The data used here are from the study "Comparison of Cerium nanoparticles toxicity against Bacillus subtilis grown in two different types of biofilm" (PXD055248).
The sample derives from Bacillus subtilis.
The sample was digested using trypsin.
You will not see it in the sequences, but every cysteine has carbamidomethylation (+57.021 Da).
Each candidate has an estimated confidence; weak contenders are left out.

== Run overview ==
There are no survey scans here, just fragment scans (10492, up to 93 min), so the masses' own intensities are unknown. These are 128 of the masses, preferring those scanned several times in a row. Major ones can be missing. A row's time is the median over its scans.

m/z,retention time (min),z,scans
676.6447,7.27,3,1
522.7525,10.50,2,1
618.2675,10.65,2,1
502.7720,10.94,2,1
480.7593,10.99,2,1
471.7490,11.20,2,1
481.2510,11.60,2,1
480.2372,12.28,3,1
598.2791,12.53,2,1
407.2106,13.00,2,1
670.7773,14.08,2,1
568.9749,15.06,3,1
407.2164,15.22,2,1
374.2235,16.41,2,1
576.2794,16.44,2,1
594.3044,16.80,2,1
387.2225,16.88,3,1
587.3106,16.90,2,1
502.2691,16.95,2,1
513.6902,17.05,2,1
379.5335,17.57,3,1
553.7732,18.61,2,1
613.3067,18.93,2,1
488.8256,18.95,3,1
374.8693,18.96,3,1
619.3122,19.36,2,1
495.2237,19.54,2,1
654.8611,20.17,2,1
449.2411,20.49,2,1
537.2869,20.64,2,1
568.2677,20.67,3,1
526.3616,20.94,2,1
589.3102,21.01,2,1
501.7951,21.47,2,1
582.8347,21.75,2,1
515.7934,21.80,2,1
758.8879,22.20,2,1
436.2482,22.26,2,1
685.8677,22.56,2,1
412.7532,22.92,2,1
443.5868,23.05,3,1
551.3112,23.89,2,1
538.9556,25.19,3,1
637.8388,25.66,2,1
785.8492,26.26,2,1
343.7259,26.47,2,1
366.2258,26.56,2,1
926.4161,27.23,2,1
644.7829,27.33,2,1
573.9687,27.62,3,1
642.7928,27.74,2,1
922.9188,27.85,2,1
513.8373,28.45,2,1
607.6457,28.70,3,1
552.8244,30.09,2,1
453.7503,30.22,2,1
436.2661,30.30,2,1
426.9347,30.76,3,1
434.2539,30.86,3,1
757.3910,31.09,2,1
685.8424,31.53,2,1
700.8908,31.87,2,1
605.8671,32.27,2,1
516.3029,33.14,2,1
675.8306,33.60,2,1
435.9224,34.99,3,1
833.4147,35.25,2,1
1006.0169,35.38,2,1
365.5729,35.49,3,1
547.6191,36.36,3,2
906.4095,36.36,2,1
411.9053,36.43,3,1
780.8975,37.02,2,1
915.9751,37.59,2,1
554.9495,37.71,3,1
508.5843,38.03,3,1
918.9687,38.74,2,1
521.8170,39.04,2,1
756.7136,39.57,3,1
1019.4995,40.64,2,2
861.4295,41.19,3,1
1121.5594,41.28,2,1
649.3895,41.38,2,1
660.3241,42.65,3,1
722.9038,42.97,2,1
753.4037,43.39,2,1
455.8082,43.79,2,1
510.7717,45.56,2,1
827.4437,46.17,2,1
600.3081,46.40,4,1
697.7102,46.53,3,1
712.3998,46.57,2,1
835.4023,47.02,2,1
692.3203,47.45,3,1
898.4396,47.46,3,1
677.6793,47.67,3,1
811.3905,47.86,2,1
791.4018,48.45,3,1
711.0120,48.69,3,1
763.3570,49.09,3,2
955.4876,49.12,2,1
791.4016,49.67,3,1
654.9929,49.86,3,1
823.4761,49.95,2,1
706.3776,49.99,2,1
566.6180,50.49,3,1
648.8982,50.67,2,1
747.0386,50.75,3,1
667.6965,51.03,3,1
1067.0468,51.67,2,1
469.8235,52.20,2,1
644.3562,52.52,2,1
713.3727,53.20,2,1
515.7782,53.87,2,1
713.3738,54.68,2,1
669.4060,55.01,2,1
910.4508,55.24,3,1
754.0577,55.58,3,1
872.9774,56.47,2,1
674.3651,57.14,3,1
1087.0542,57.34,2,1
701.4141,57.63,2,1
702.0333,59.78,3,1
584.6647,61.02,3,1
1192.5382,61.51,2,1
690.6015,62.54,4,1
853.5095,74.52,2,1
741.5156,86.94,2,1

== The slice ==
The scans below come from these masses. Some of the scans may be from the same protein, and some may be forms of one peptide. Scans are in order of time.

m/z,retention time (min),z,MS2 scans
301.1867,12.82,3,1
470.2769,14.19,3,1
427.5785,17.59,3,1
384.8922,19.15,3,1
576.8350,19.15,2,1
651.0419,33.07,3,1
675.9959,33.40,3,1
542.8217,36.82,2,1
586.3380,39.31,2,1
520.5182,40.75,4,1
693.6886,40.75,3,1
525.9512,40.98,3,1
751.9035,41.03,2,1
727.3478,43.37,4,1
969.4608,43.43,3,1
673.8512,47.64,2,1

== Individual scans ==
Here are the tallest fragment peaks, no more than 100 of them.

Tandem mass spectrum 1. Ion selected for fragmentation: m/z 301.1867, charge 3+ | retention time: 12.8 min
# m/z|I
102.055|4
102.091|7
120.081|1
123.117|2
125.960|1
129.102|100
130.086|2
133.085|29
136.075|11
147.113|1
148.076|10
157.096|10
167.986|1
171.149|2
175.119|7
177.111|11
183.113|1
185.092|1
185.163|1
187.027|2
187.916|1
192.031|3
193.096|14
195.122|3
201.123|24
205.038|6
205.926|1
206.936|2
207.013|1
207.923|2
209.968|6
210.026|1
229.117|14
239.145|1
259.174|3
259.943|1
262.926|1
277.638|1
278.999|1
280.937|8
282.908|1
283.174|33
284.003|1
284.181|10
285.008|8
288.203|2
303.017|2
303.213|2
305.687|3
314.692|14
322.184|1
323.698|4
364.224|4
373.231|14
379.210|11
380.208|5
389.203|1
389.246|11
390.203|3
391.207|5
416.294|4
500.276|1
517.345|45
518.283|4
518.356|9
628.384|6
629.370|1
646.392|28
Peak assignments:
  147.113 y1 +K
  303.213 y2 +R
  416.294 y3 +L
  517.345 y4 +T
  259.174 y4²⁺
  646.392 y5 +E
  323.698 y5²⁺
  373.231 y6²⁺ +V
  157.096 b2 +GV
  130.086 y1-NH3
  628.384 y5-H2O
  629.370 y5-NH3
  314.692 y5-H2O²⁺
  364.224 y6-H2O²⁺
  129.102 a2
  201.123 int(VE-CO)
  229.117 int(VE)
  102.055 immonium E
Match: GVVETLRK
ID confidence: very high, 99%
Next best: none close

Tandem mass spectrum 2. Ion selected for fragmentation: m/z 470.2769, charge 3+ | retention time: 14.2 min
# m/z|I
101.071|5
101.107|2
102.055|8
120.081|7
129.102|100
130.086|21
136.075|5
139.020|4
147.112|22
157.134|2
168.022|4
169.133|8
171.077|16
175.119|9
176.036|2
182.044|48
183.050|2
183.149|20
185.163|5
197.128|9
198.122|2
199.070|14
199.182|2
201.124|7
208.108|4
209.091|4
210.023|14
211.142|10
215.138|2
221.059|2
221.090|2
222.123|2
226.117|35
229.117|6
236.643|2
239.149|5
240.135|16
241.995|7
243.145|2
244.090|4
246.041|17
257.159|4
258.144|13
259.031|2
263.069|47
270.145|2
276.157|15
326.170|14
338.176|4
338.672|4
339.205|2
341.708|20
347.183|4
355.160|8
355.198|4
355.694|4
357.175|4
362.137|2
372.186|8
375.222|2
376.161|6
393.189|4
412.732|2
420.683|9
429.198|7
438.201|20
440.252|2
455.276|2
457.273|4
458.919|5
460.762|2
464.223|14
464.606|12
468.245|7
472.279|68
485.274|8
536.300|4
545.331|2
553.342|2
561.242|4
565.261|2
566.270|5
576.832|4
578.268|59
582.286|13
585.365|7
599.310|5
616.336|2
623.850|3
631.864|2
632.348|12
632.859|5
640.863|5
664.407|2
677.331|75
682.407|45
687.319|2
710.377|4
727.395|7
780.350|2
Peak assignments:
  147.112 y1 +K
  276.157 y2 +E
  375.222 y3 +V
  472.279 y4 +P
  236.643 y4²⁺
  585.365 y5 +L
  682.407 y6 +P
  341.708 y6²⁺
  576.832 y10²⁺
  640.863 y11²⁺ +Q
  257.159 b2 +KQ
  372.186 b3 +D
  485.274 b4 +L
  599.310 b5 +N
  412.732 b7²⁺ +KP
  631.864 b11²⁺
  129.102 y1-H2O
  130.086 y1-NH3
  258.144 y2-H2O
  664.407 y6-H2O
  632.348 y11-NH3²⁺
  239.149 b2-H2O
  240.135 b2-NH3
  355.160 b3-NH3
  468.245 b4-NH3
  582.286 b5-NH3
  710.377 b6-NH3
  355.198 b6-H2O²⁺
  355.694 b6-NH3²⁺
  460.762 b8-NH3²⁺
  101.107 a1
  457.273 a4
  464.606 precursor-NH3³⁺
  326.170 int(PVE)
  357.175 int(QDL)
  101.071 immonium Q
  102.055 immonium E
Match: KQDLNKPLPVEK
ID confidence: very high, 99%
Next best: none close

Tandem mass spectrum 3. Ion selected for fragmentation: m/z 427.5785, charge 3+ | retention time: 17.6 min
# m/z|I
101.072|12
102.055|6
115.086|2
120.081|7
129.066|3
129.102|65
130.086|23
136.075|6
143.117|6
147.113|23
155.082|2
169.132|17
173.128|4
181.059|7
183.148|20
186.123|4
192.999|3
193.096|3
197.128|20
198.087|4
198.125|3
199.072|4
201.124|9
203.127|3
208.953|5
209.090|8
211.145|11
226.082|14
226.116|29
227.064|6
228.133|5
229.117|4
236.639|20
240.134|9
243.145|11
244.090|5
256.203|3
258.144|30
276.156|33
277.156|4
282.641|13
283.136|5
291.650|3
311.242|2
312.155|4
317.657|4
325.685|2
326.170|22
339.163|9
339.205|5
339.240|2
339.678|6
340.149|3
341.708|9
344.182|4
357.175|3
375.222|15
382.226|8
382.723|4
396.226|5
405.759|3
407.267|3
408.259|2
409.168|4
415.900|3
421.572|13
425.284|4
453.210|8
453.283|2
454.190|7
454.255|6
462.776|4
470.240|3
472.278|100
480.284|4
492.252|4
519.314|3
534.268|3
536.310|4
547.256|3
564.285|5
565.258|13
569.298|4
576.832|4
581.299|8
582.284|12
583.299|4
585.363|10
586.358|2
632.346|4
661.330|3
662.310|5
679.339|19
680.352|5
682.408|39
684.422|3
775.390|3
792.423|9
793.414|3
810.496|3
Relative to scan 2, this peptide measures about 128.10 Da lighter. The peaks in common include that scan's y2, y3, y4, y4²⁺, y5, y6, y6²⁺ and y10²⁺. Shifted by that mass: scan 2's b3 to 244.090 (b2 here), b4 to 357.175 (b3 here).
Peak assignments:
  147.113 y1 +K
  276.156 y2 +E
  375.222 y3 +V
  472.278 y4 +P
  236.639 y4²⁺
  585.363 y5 +L
  682.408 y6 +P
  341.708 y6²⁺
  810.496 y7 +K
  405.759 y7²⁺
  462.776 y8²⁺ +N
  519.314 y9²⁺ +L
  576.832 y10²⁺ +D
  244.090 b2 +QD
  357.175 b3 +L
  129.102 y1-H2O
  130.086 y1-NH3
  258.144 y2-H2O
  454.255 y4-H2O
  228.133 y4-NH3²⁺
  226.082 b2-H2O
  227.064 b2-NH3
  339.163 b3-H2O
  340.149 b3-NH3
  453.210 b4-H2O
  454.190 b4-NH3
  581.299 b5-H2O
  582.284 b5-NH3
  291.650 b5-NH3²⁺
  679.339 b6-NH3
  339.678 b6-H2O²⁺
  792.423 b7-NH3
  396.226 b7-H2O²⁺
  101.072 a1
  421.572 precursor-H2O³⁺
  169.132 int(PV-CO)
  183.148 int(PL-CO)
  197.128 int(PV)
  201.124 int(DL-CO)
  211.145 int(PL)
  229.117 int(DL)
  243.145 int(NK)
  326.170 int(PVE)
  102.055 immonium E
Match: QDLNKPLPVEK
ID confidence: very high, 99%
Next best: none close

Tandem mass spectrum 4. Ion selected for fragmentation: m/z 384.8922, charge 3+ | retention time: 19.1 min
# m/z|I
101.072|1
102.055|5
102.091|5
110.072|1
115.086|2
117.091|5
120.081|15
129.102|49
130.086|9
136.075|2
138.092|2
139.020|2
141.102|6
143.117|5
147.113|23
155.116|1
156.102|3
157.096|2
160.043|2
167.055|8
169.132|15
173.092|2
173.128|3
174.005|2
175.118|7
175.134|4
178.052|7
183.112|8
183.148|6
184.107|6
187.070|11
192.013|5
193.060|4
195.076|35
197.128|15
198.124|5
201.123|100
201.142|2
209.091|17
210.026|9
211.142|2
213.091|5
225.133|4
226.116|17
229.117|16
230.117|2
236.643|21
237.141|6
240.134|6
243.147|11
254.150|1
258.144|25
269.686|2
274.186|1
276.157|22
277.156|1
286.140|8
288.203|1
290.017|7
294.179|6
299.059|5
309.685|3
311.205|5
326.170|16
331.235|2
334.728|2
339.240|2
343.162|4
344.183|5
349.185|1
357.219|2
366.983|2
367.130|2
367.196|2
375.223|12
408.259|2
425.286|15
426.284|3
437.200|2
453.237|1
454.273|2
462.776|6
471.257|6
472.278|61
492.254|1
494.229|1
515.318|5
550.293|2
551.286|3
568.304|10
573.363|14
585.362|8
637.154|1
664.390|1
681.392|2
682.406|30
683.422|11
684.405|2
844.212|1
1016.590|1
Compared with scan 3, the neutral mass is about 128.06 Da lighter. The peaks in common include scan 3's y1, y2, y3, y4, y4²⁺, y5, y6 and y8²⁺. Shifted by that mass: scan 3's b3 to 229.117 (b2 here).
Peak assignments:
  147.113 y1 +K
  276.157 y2 +E
  375.223 y3 +V
  472.278 y4 +P
  236.643 y4²⁺
  585.362 y5 +L
  682.406 y6 +P
  462.776 y8²⁺ +NK
  229.117 b2 +DL
  343.162 b3 +N
  471.257 b4 +K
  568.304 b5 +P
  681.392 b6 +L
  129.102 y1-H2O
  130.086 y1-NH3
  258.144 y2-H2O
  357.219 y3-H2O
  454.273 y4-H2O
  664.390 y6-H2O
  453.237 b4-H2O
  550.293 b5-H2O
  551.286 b5-NH3
  201.123 a2
  169.132 int(PV-CO)
  197.128 int(PV)
  243.147 int(NK)
  326.170 int(PVE)
  339.240 int(KPL)
  102.055 immonium E
Match: DLNKPLPVEK
ID confidence: very high, 99%
Next best: none close

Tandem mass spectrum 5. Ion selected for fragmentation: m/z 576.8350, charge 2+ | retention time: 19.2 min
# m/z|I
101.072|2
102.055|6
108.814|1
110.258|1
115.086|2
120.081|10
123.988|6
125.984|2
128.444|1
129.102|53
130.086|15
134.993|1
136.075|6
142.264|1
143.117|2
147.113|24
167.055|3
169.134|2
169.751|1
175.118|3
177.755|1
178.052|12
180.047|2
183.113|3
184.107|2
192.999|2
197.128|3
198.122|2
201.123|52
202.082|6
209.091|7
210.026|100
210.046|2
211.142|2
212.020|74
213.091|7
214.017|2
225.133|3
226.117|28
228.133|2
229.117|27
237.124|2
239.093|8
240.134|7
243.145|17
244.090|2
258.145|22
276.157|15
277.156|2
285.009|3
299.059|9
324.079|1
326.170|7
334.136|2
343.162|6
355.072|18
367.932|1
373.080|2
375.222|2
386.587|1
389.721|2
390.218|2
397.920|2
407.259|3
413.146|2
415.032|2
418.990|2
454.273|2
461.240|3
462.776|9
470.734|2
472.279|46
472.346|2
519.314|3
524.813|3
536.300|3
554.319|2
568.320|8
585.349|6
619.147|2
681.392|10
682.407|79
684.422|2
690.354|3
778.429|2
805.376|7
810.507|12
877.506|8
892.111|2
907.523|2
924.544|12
Same neutral mass as scan 4, at another charge and at about the same time. Recurring here: that scan's b6, y1, y2, y3, y4, y5, y6 and y8²⁺.
Peak assignments:
  147.113 y1 +K
  276.157 y2 +E
  375.222 y3 +V
  472.279 y4 +P
  585.349 y5 +L
  682.407 y6 +P
  810.507 y7 +K
  924.544 y8 +N
  462.776 y8²⁺
  519.314 y9²⁺ +L
  229.117 b2 +DL
  343.162 b3 +N
  568.320 b5 +KP
  681.392 b6 +L
  778.429 b7 +P
  389.721 b7²⁺
  877.506 b8 +V
  129.102 y1-H2O
  130.086 y1-NH3
  258.145 y2-H2O
  454.273 y4-H2O
  907.523 y8-NH3
  201.123 a2
  169.134 int(PV-CO)
  197.128 int(PV)
  211.142 int(PL)
  228.133 int(LN)
  243.145 int(NK)
  326.170 int(PVE)
  102.055 immonium E
Match: DLNKPLPVEK
ID confidence: very high, 99%
Next best: none close

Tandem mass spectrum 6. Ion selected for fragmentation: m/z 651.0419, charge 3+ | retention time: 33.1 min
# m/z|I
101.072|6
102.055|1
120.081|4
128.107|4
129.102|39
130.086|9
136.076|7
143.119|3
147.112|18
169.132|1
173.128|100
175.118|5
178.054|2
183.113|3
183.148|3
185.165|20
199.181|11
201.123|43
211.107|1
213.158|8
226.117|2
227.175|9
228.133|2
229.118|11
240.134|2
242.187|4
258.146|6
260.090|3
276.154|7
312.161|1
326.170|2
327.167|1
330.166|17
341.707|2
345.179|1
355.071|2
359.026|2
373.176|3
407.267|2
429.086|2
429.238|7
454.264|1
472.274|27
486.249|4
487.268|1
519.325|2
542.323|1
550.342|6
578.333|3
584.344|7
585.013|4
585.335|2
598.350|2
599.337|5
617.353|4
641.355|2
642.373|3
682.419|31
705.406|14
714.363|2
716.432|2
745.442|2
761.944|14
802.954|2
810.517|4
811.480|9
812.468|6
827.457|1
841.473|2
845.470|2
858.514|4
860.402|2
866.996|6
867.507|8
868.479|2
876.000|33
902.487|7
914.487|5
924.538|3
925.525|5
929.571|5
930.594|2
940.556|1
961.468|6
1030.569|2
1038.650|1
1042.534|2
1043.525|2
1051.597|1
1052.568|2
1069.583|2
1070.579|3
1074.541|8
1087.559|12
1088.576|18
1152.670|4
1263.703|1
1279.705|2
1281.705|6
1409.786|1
Relative to scan 2, the neutral mass is about 542.30 Da heavier. Shared peaks include that scan's y1, y2, y4, y6 and y6²⁺. Shifted by that mass: that scan's b3 to 914.487 (b8 here).
Peak assignments:
  147.112 y1 +K
  276.154 y2 +E
  472.274 y4 +PV
  682.419 y6 +PL
  341.707 y6²⁺
  810.517 y7 +K
  924.538 y8 +N
  519.325 y9²⁺ +L
  1152.670 y10 +D
  1281.705 y11 +Q[Deamidated]
  641.355 y11²⁺
  1409.786 y12 +K
  705.406 y12²⁺
  761.944 y13²⁺ +L
  811.480 y14²⁺ +V
  876.000 y15²⁺ +E
  925.525 y16²⁺ +V
  201.123 b2 +TV
  330.166 b3 +E
  429.238 b4 +V
  542.323 b5 +L
  914.487 b8 +KQ[Deamidated]D
  129.102 y1-H2O
  130.086 y1-NH3
  258.146 y2-H2O
  454.264 y4-H2O
  228.133 y4-NH3²⁺
  1263.703 y11-H2O
  802.954 y14-NH3²⁺
  866.996 y15-H2O²⁺
  183.113 b2-H2O
  312.161 b3-H2O
  173.128 a2
  185.165 int(VL-CO)
  211.107 int(VE-H2O)
  213.158 int(VL)
  229.118 int(VE)
  242.187 int(LK)
  326.170 int(PVE)
  407.267 int(PLPV)
  102.055 immonium E
Match: TVEVLKQ[Deamidated]DLNKPLPVEK
ID confidence: very high, 99%
Next best: none close

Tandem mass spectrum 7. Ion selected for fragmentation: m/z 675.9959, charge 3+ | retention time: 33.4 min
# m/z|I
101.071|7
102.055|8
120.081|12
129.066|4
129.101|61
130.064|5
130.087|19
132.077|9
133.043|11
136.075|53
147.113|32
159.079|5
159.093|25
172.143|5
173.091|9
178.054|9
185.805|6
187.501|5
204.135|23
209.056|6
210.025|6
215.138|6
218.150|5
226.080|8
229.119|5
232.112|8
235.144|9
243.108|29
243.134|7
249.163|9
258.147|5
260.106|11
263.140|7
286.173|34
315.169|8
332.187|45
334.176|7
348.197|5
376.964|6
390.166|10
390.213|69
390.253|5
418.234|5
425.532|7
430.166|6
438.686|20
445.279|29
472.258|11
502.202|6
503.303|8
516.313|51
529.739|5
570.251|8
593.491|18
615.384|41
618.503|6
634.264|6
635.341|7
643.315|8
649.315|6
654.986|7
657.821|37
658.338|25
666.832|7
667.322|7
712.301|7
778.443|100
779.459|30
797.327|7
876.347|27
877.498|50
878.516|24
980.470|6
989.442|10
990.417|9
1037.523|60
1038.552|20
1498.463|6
Peak assignments:
  147.113 y1 +K
  332.187 y3 +GQ
  445.279 y4 +I
  516.313 y5 +A
  615.384 y6 +V
  778.443 y7 +Y
  877.498 y8 +V
  243.108 b2 +NQ
  876.347 b7
  438.686 b7²⁺
  989.442 b8 +I
  129.101 y1-H2O
  130.087 y1-NH3
  258.147 y2-NH3
  315.169 y3-NH3
  226.080 b2-NH3
  712.301 b6-NH3
  430.166 b7-NH3²⁺
  232.112 int(CV-CO)
  235.144 int(VY-CO)
  260.106 int(CV)
  263.140 int(VY)
  334.176 int(YVA)
  101.071 immonium Q
  133.043 immonium C(cam)
  136.075 immonium Y
Match: NQKDQDM[Oxidation]ICVYVAIGQK
ID confidence: very high, 99%
Next best: none close

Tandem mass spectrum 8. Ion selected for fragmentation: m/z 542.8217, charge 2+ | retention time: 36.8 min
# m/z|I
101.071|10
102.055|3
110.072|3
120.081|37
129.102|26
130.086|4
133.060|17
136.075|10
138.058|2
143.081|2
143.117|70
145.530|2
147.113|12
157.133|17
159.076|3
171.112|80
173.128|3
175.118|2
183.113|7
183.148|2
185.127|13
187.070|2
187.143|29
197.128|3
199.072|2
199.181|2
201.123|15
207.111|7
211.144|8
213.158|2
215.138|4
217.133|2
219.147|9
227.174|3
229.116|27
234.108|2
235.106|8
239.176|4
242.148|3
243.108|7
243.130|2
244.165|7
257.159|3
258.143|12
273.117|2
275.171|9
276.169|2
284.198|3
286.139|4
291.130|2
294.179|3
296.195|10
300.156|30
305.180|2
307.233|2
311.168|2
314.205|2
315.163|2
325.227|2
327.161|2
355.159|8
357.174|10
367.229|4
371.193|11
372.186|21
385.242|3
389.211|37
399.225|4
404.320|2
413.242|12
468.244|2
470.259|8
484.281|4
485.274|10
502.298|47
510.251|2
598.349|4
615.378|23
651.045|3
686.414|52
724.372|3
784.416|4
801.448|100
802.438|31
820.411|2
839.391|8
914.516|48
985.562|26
Peak assignments:
  147.113 y1 +K
  275.171 y2 +Q
  389.211 y3 +N
  502.298 y4 +L
  615.378 y5 +I
  686.414 y6 +A
  801.448 y7 +D
  914.516 y8 +I
  985.562 y9 +A
  171.112 b2 +VA
  284.198 b3 +I
  399.225 b4 +D
  470.259 b5 +A
  129.102 y1-H2O
  130.086 y1-NH3
  257.159 y2-H2O
  258.143 y2-NH3
  372.186 y3-NH3
  485.274 y4-NH3
  598.349 y5-NH3
  784.416 y7-NH3
  484.281 y9-H2O²⁺
  143.117 a2
  157.133 int(AI-CO)
  159.076 int(DA-CO)
  185.127 int(AI)
  187.070 int(DA)
  199.181 int(IL-CO)
  201.123 int(ID-CO)
  227.174 int(IL)
  229.116 int(ID)
  243.108 int(NQ)
  300.156 int(AID)
  371.193 int(AIDA)
  101.071 immonium Q
Match: VAIDAILNQK
ID confidence: very high, 99%
Next best: none close

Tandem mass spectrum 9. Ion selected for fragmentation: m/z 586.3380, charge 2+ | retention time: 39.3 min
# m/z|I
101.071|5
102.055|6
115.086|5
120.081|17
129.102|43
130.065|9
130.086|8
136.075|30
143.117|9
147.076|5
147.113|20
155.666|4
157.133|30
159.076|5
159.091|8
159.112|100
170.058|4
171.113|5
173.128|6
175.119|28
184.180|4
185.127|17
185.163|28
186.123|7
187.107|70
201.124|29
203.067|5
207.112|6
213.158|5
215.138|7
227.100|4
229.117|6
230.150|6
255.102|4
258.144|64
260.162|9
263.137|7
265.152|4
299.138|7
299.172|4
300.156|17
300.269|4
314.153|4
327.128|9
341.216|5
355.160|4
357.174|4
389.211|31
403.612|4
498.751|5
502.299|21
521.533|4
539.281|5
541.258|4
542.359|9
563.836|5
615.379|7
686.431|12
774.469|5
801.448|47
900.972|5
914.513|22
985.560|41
Relative to scan 8, the neutral mass is about 87.03 Da heavier. Recurring here: that scan's y1, y3, y4, y5, y7, y8 and y9. Moved by the same mass: that scan's b2 to 258.144 (b3 here).
Peak assignments:
  147.113 y1 +K
  389.211 y3 +NQ
  502.299 y4 +L
  615.379 y5 +I
  686.431 y6 +A
  801.448 y7 +D
  914.513 y8 +I
  985.560 y9 +A
  187.107 b2 +SV
  258.144 b3 +A
  129.102 y1-H2O
  130.086 y1-NH3
  539.281 b6-H2O
  159.112 a2
  230.150 a3
  143.117 int(VA-CO)
  157.133 int(AI-CO)
  171.113 int(VA)
  185.127 int(AI)
  201.124 int(ID-CO)
  229.117 int(ID)
  300.156 int(AID)
  341.216 int(ILN)
  101.071 immonium Q
Match: SVAIDAILNQK
ID confidence: very high, 99%
Next best: none close

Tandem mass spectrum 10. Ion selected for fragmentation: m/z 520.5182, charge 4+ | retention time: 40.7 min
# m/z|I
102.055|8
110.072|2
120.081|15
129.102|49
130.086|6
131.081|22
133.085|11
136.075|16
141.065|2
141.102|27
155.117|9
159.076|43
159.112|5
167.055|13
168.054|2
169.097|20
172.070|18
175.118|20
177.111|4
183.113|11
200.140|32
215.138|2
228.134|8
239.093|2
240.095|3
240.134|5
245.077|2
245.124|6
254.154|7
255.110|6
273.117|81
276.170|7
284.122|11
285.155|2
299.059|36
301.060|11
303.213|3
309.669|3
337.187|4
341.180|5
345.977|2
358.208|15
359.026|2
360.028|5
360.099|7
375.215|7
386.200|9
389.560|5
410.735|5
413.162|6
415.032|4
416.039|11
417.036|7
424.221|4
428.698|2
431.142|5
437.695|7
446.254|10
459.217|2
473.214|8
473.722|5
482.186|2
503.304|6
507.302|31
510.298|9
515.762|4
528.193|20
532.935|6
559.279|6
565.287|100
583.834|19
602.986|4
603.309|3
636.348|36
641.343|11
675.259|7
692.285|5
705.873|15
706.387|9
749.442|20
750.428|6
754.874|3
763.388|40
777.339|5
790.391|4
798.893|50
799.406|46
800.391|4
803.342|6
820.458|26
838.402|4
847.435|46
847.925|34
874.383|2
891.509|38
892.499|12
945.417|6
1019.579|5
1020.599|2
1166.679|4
Peak assignments:
  175.118 y1 +R
  303.213 y2 +K
  507.302 y4 +GF
  254.154 y4²⁺
  636.348 y5 +E
  749.442 y6 +I
  375.215 y6²⁺
  820.458 y7 +A
  410.735 y7²⁺
  891.509 y8 +A
  446.254 y8²⁺
  510.298 y9²⁺ +K
  1166.679 y10 +F
  583.834 y10²⁺
  389.560 y10³⁺
  641.343 y11²⁺ +D
  705.873 y12²⁺ +E
  763.388 y13²⁺ +D
  798.893 y14²⁺ +A
  532.935 y14³⁺
  847.435 y15²⁺ +P
  565.287 y15³⁺
  602.986 y16³⁺ +L
  159.076 b2 +TG
  273.117 b3 +N
  386.200 b4 +L
  309.669 y5-H2O²⁺
  754.874 y13-NH3²⁺
  790.391 y14-NH3²⁺
  141.065 b2-H2O
  255.110 b3-H2O
  131.081 a2
  245.124 a3
  358.208 a4
  141.102 int(PA-CO)
  169.097 int(PA)
  172.070 int(GN)
  200.140 int(KA)
  228.134 int(NL)
  245.077 int(DE)
  276.170 int(FK)
  284.122 int(PAD)
  285.155 int(GNL)
  360.099 int(DED)
  413.162 int(PADE)
  431.142 int(ADED)
  528.193 int(PADED)
  675.259 int(PADEDF)
  102.055 immonium E
  120.081 immonium F
Match: TGNLPADEDFKAAIEGFKR
ID confidence: very high, 99%
Next best: none close

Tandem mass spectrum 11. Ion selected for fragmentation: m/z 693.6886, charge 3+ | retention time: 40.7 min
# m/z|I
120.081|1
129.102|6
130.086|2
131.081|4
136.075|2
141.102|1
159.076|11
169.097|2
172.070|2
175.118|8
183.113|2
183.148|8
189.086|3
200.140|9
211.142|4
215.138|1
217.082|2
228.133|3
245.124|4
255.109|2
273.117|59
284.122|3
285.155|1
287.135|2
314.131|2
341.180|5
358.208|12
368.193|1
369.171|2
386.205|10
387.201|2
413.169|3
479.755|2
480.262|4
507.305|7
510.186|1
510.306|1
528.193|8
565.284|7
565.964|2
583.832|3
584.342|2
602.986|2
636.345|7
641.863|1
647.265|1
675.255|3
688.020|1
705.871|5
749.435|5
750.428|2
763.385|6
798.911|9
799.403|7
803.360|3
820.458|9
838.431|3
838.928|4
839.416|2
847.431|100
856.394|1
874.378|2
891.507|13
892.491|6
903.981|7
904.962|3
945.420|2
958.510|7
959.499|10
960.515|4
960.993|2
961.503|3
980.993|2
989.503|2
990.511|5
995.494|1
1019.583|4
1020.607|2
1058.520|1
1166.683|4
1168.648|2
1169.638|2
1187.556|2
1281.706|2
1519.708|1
The same neutral mass as scan 10, in a different charge state and at about the same time. Recurring here: scan 10's y9²⁺, y10, y10²⁺, y12²⁺, y13²⁺, y14²⁺, y15²⁺ and y16³⁺.
Peak assignments:
  175.118 y1 +R
  507.305 y4 +GFK
  636.345 y5 +E
  749.435 y6 +I
  820.458 y7 +A
  891.507 y8 +A
  1019.583 y9 +K
  510.306 y9²⁺
  1166.683 y10 +F
  583.832 y10²⁺
  1281.706 y11 +D
  705.871 y12²⁺ +E
  763.385 y13²⁺ +D
  798.911 y14²⁺ +A
  847.431 y15²⁺ +P
  903.981 y16²⁺ +L
  602.986 y16³⁺
  960.993 y17²⁺ +N
  989.503 y18²⁺ +G
  159.076 b2 +TG
  273.117 b3 +N
  386.205 b4 +L
  838.431 y15-H2O²⁺
  838.928 y15-NH3²⁺
  980.993 y18-NH3²⁺
  255.109 b3-H2O
  368.193 b4-H2O
  369.171 b4-NH3
  131.081 a2
  245.124 a3
  358.208 a4
  688.020 precursor-NH3³⁺
  141.102 int(PA-CO)
  169.097 int(PA)
  172.070 int(GN)
  183.148 int(LP-CO)
  200.140 int(KA)
  211.142 int(LP)
  228.133 int(NL)
  284.122 int(PAD)
  285.155 int(GNL)
  413.169 int(PADE)
  528.193 int(PADED)
  120.081 immonium F
  961.503 y17²⁺ 13C
Match: TGNLPADEDFKAAIEGFKR
ID confidence: very high, 99%
Next best: none close

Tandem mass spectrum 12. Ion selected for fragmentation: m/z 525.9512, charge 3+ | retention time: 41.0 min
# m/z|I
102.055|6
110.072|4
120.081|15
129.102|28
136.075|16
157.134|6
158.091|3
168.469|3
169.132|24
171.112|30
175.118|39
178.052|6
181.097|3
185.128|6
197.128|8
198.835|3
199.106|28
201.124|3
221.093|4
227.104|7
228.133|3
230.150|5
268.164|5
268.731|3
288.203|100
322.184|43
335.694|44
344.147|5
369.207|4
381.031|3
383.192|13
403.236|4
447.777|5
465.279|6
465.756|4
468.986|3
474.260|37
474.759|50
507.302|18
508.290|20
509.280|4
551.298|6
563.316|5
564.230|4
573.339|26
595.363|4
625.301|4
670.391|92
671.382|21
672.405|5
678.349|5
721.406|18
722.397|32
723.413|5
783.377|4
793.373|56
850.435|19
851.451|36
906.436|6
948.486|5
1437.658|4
Peak assignments:
  175.118 y1 +R
  288.203 y2 +I
  403.236 y3 +D
  474.260 y4 +A
  573.339 y5 +V
  670.391 y6 +P
  335.694 y6²⁺
  230.150 b2 +TK
  563.316 b5 +GYL
  678.349 b6 +D
  793.373 b7 +D
  158.091 y1-NH3
  169.132 int(PV-CO)
  171.112 int(VA)
  197.128 int(PV)
  221.093 int(GY)
  268.164 int(PVA)
  344.147 int(LDD)
  383.192 int(PVAD)
  136.075 immonium Y
Match: TKGYLDDIPVADIR
ID confidence: very high, 99%
Next best: none close

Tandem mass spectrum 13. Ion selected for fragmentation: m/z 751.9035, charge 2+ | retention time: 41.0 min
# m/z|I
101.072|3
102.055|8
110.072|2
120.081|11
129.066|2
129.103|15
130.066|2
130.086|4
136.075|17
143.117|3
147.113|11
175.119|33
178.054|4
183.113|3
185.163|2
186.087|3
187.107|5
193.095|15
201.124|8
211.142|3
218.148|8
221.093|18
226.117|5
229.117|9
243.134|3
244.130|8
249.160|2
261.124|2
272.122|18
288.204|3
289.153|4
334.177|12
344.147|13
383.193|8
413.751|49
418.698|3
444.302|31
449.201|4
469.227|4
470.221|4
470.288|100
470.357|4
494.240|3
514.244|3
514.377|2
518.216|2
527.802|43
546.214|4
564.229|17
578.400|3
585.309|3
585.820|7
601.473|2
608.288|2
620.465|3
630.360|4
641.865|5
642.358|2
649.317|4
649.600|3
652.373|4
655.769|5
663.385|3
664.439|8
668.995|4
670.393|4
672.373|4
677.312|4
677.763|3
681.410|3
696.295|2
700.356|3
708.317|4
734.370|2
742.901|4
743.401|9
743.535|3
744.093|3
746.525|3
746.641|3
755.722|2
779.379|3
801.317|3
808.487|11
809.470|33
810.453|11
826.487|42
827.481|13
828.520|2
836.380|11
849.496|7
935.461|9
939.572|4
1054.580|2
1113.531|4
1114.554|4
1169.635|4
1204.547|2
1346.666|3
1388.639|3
Peak assignments:
  175.119 y1 +R
  444.302 y3 +IR
  630.360 y5 +AD
  826.487 y7 +PV
  413.751 y7²⁺
  939.572 y8 +I
  470.288 y8²⁺
  527.802 y9²⁺ +D
  1169.635 y10 +D
  585.309 y10²⁺
  641.865 y11²⁺ +L
  221.093 b2 +GY
  334.177 b3 +L
  449.201 b4 +D
  564.229 b5 +D
  677.312 b6 +I
  808.487 y7-H2O
  809.470 y7-NH3
  546.214 b5-H2O
  193.095 a2
  649.317 a6
  742.901 precursor-H2O²⁺
  201.124 int(LD-CO)
  211.142 int(IP)
  229.117 int(LD)
  344.147 int(LDD)
  383.193 int(PVAD)
  652.373 int(PVADIR)
  136.075 immonium Y
Match: GYLDDIPVADIRR
ID confidence: very high, 98%
Next best: none close

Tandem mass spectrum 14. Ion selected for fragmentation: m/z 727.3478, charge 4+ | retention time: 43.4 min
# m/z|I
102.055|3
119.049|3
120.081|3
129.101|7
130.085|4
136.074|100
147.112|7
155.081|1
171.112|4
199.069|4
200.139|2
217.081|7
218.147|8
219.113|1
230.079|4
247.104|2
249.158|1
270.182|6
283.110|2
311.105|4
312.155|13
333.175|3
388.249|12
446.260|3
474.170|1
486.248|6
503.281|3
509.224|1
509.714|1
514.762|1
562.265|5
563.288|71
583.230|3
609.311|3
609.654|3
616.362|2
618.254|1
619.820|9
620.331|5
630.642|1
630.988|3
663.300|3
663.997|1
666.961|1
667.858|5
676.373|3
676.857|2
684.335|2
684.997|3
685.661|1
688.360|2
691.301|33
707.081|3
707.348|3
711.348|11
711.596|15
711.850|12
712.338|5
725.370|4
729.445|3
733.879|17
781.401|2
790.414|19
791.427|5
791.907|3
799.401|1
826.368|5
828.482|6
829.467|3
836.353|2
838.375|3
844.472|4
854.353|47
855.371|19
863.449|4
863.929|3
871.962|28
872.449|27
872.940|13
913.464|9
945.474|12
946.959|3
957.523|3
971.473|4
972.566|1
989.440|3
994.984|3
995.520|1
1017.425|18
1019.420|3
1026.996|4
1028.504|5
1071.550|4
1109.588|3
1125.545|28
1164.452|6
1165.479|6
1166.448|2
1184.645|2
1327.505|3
Peak assignments:
  147.112 y1 +K
  218.147 y2 +A
  388.249 y4 +GI
  503.281 y5 +D
  616.362 y6 +L
  729.445 y7 +L
  844.472 y8 +D
  972.566 y9 +K
  676.373 y12²⁺ +QNH
  733.879 y13²⁺ +D
  790.414 y14²⁺ +L
  871.962 y15²⁺ +Y
  945.474 y16²⁺ +M[Oxidation]
  630.642 y16³⁺
  1026.996 y17²⁺ +Y
  684.997 y17³⁺
  562.265 b4
  691.301 b5 +E
  854.353 b6 +Y
  1017.425 b7 +Y
  509.224 b7²⁺
  1164.452 b8 +M[Oxidation]
  1327.505 b9 +Y
  129.101 y1-H2O
  130.085 y1-NH3
  200.139 y2-H2O
  486.248 y5-NH3
  667.858 y12-NH3²⁺
  725.370 y13-NH3²⁺
  781.401 y14-H2O²⁺
  863.449 y15-NH3²⁺
  913.464 y16-CH4SO²⁺
  836.353 b6-H2O
  826.368 a6
  711.348 precursor-CH4SO⁴⁺
  171.112 int(GI)
  283.110 int(YM[Oxidation]-CO)
  311.105 int(YM[Oxidation])
  102.055 immonium E
  120.081 immonium F
  136.074 immonium Y
  711.596 precursor-CH4SO⁴⁺ 13C
  711.850 precursor-CH4SO⁴⁺ 13C2
Match: RFEEEYYM[Oxidation]YLDQNHKDLLDGIAK
ID confidence: very high, 99%
Next best: none close
Looks chimeric with: DTLPGPWNQIGEK, charge 2, m/z 727.87; its peaks: b2 217.081, y3 333.175, y4 446.260, y6 688.360, y9 1028.504

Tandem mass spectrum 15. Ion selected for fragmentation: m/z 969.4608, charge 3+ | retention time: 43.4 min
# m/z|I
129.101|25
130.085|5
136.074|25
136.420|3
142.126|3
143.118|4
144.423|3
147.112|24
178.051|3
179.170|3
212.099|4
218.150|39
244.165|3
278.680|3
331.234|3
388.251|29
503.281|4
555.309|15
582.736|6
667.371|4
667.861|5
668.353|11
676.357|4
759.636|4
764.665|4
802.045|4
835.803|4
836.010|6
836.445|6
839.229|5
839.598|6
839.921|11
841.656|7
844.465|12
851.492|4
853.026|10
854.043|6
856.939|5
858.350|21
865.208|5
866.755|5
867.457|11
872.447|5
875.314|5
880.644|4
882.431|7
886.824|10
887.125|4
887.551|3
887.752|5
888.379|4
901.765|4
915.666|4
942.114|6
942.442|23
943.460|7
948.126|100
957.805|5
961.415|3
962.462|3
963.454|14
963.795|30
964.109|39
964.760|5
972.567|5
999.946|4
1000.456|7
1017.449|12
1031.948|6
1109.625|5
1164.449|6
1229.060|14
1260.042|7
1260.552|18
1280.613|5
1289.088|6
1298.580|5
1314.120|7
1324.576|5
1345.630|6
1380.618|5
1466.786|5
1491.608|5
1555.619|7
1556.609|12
The same neutral mass as scan 14, at another charge and at about the same time. Shared peaks include scan 14's b8, y1, y2, y4, y5, y8, y9 and y12²⁺.
Peak assignments:
  147.112 y1 +K
  218.150 y2 +A
  331.234 y3 +I
  388.251 y4 +G
  503.281 y5 +D
  844.465 y8 +DLL
  972.567 y9 +K
  1109.625 y10 +H
  555.309 y10²⁺
  676.357 y12²⁺ +QN
  1466.786 y13 +D
  1017.449 b7
  1164.449 b8 +M[Oxidation]
  582.736 b8²⁺
  1555.619 b11 +YLD
  1031.948 b15²⁺
  1260.042 b19²⁺
  1380.618 b22²⁺ +GIA
  129.101 y1-H2O
  130.085 y1-NH3
  667.371 y12-H2O²⁺
  667.861 y12-NH3²⁺
  1229.060 y20-NH3²⁺
  948.126 precursor-CH4SO³⁺
  963.454 precursor-H2O³⁺
  963.795 precursor-NH3³⁺
  136.074 immonium Y
  1260.552 b19²⁺ 13C
Match: RFEEEYYM[Oxidation]YLDQNHKDLLDGIAK
ID confidence: very high, 99%
Next best: none close

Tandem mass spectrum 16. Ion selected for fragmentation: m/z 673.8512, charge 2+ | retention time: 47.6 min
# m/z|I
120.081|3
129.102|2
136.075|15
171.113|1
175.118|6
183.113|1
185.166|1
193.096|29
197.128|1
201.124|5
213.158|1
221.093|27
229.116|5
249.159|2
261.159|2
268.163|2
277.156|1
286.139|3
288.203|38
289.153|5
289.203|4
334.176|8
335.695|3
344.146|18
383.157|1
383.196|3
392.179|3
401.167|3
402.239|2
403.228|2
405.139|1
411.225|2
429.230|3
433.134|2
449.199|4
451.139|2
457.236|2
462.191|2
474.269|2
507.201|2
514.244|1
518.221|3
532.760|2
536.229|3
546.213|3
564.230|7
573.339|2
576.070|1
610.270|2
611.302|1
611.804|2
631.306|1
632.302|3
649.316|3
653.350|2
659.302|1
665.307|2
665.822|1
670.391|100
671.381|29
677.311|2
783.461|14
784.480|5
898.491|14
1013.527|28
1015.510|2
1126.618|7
Relative to scan 13, the neutral mass is about 156.10 Da lighter. Shared peaks include scan 13's b2, b3, b4, b5, b6 and y1. Shifted by that mass, divided by the ion's charge: scan 13's y3 to 288.203 (y2 here), y7 to 670.391 (y6 here), y7²⁺ to 335.695 (y6²⁺ here), y8 to 783.461 (y7 here), y10 to 1013.527 (y9 here).
Peak assignments:
  175.118 y1 +R
  288.203 y2 +I
  403.228 y3 +D
  474.269 y4 +A
  573.339 y5 +V
  670.391 y6 +P
  335.695 y6²⁺
  783.461 y7 +I
  898.491 y8 +D
  1013.527 y9 +D
  1126.618 y10 +L
  221.093 b2 +GY
  334.176 b3 +L
  449.199 b4 +D
  564.230 b5 +D
  677.311 b6 +I
  457.236 y4-NH3
  653.350 y6-NH3
  546.213 b5-H2O
  659.302 b6-H2O
  193.096 a2
  649.316 a6
  171.113 int(VA)
  197.128 int(PV)
  201.124 int(LD-CO)
  229.116 int(LD)
  249.159 int(YL-CO)
  268.163 int(PVA)
  277.156 int(YL)
  286.139 int(VAD)
  344.146 int(LDD)
  383.196 int(PVAD)
  392.179 int(YLD)
  136.075 immonium Y
Match: GYLDDIPVADIR
ID confidence: very high, 99%
Next best: none close

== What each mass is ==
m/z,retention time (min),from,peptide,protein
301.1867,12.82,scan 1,GVVETLRK,atpA
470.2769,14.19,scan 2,KQDLNKPLPVEK,atpA
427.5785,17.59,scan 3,QDLNKPLPVEK,atpA
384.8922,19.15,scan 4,DLNKPLPVEK,atpA
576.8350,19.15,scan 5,DLNKPLPVEK,atpA
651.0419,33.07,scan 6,TVEVLKQ[Deamidated]DLNKPLPVEK,atpA
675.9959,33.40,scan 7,NQKDQDM[Oxidation]ICVYVAIGQK,atpA
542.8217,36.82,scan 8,VAIDAILNQK,atpA
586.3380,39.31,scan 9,SVAIDAILNQK,atpA
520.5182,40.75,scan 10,TGNLPADEDFKAAIEGFKR,atpA
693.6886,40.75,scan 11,TGNLPADEDFKAAIEGFKR,atpA
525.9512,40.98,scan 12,TKGYLDDIPVADIR,atpA
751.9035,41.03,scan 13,GYLDDIPVADIRR,atpA
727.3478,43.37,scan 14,RFEEEYYM[Oxidation]YLDQNHKDLLDGIAK,atpA
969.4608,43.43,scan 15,RFEEEYYM[Oxidation]YLDQNHKDLLDGIAK,atpA
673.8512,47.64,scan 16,GYLDDIPVADIR,atpA

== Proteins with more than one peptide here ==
- Scans 1, 2, 3, 4, 5, 6, 7, 8, 9, 10, 11, 12, 13, 14, 15 and 16: 13 peptides of ATP synthase subunit alpha (atpA, P37808). These scans cover residues 177-201, 207-214, 416-432 and 441-496 of its 502 residues.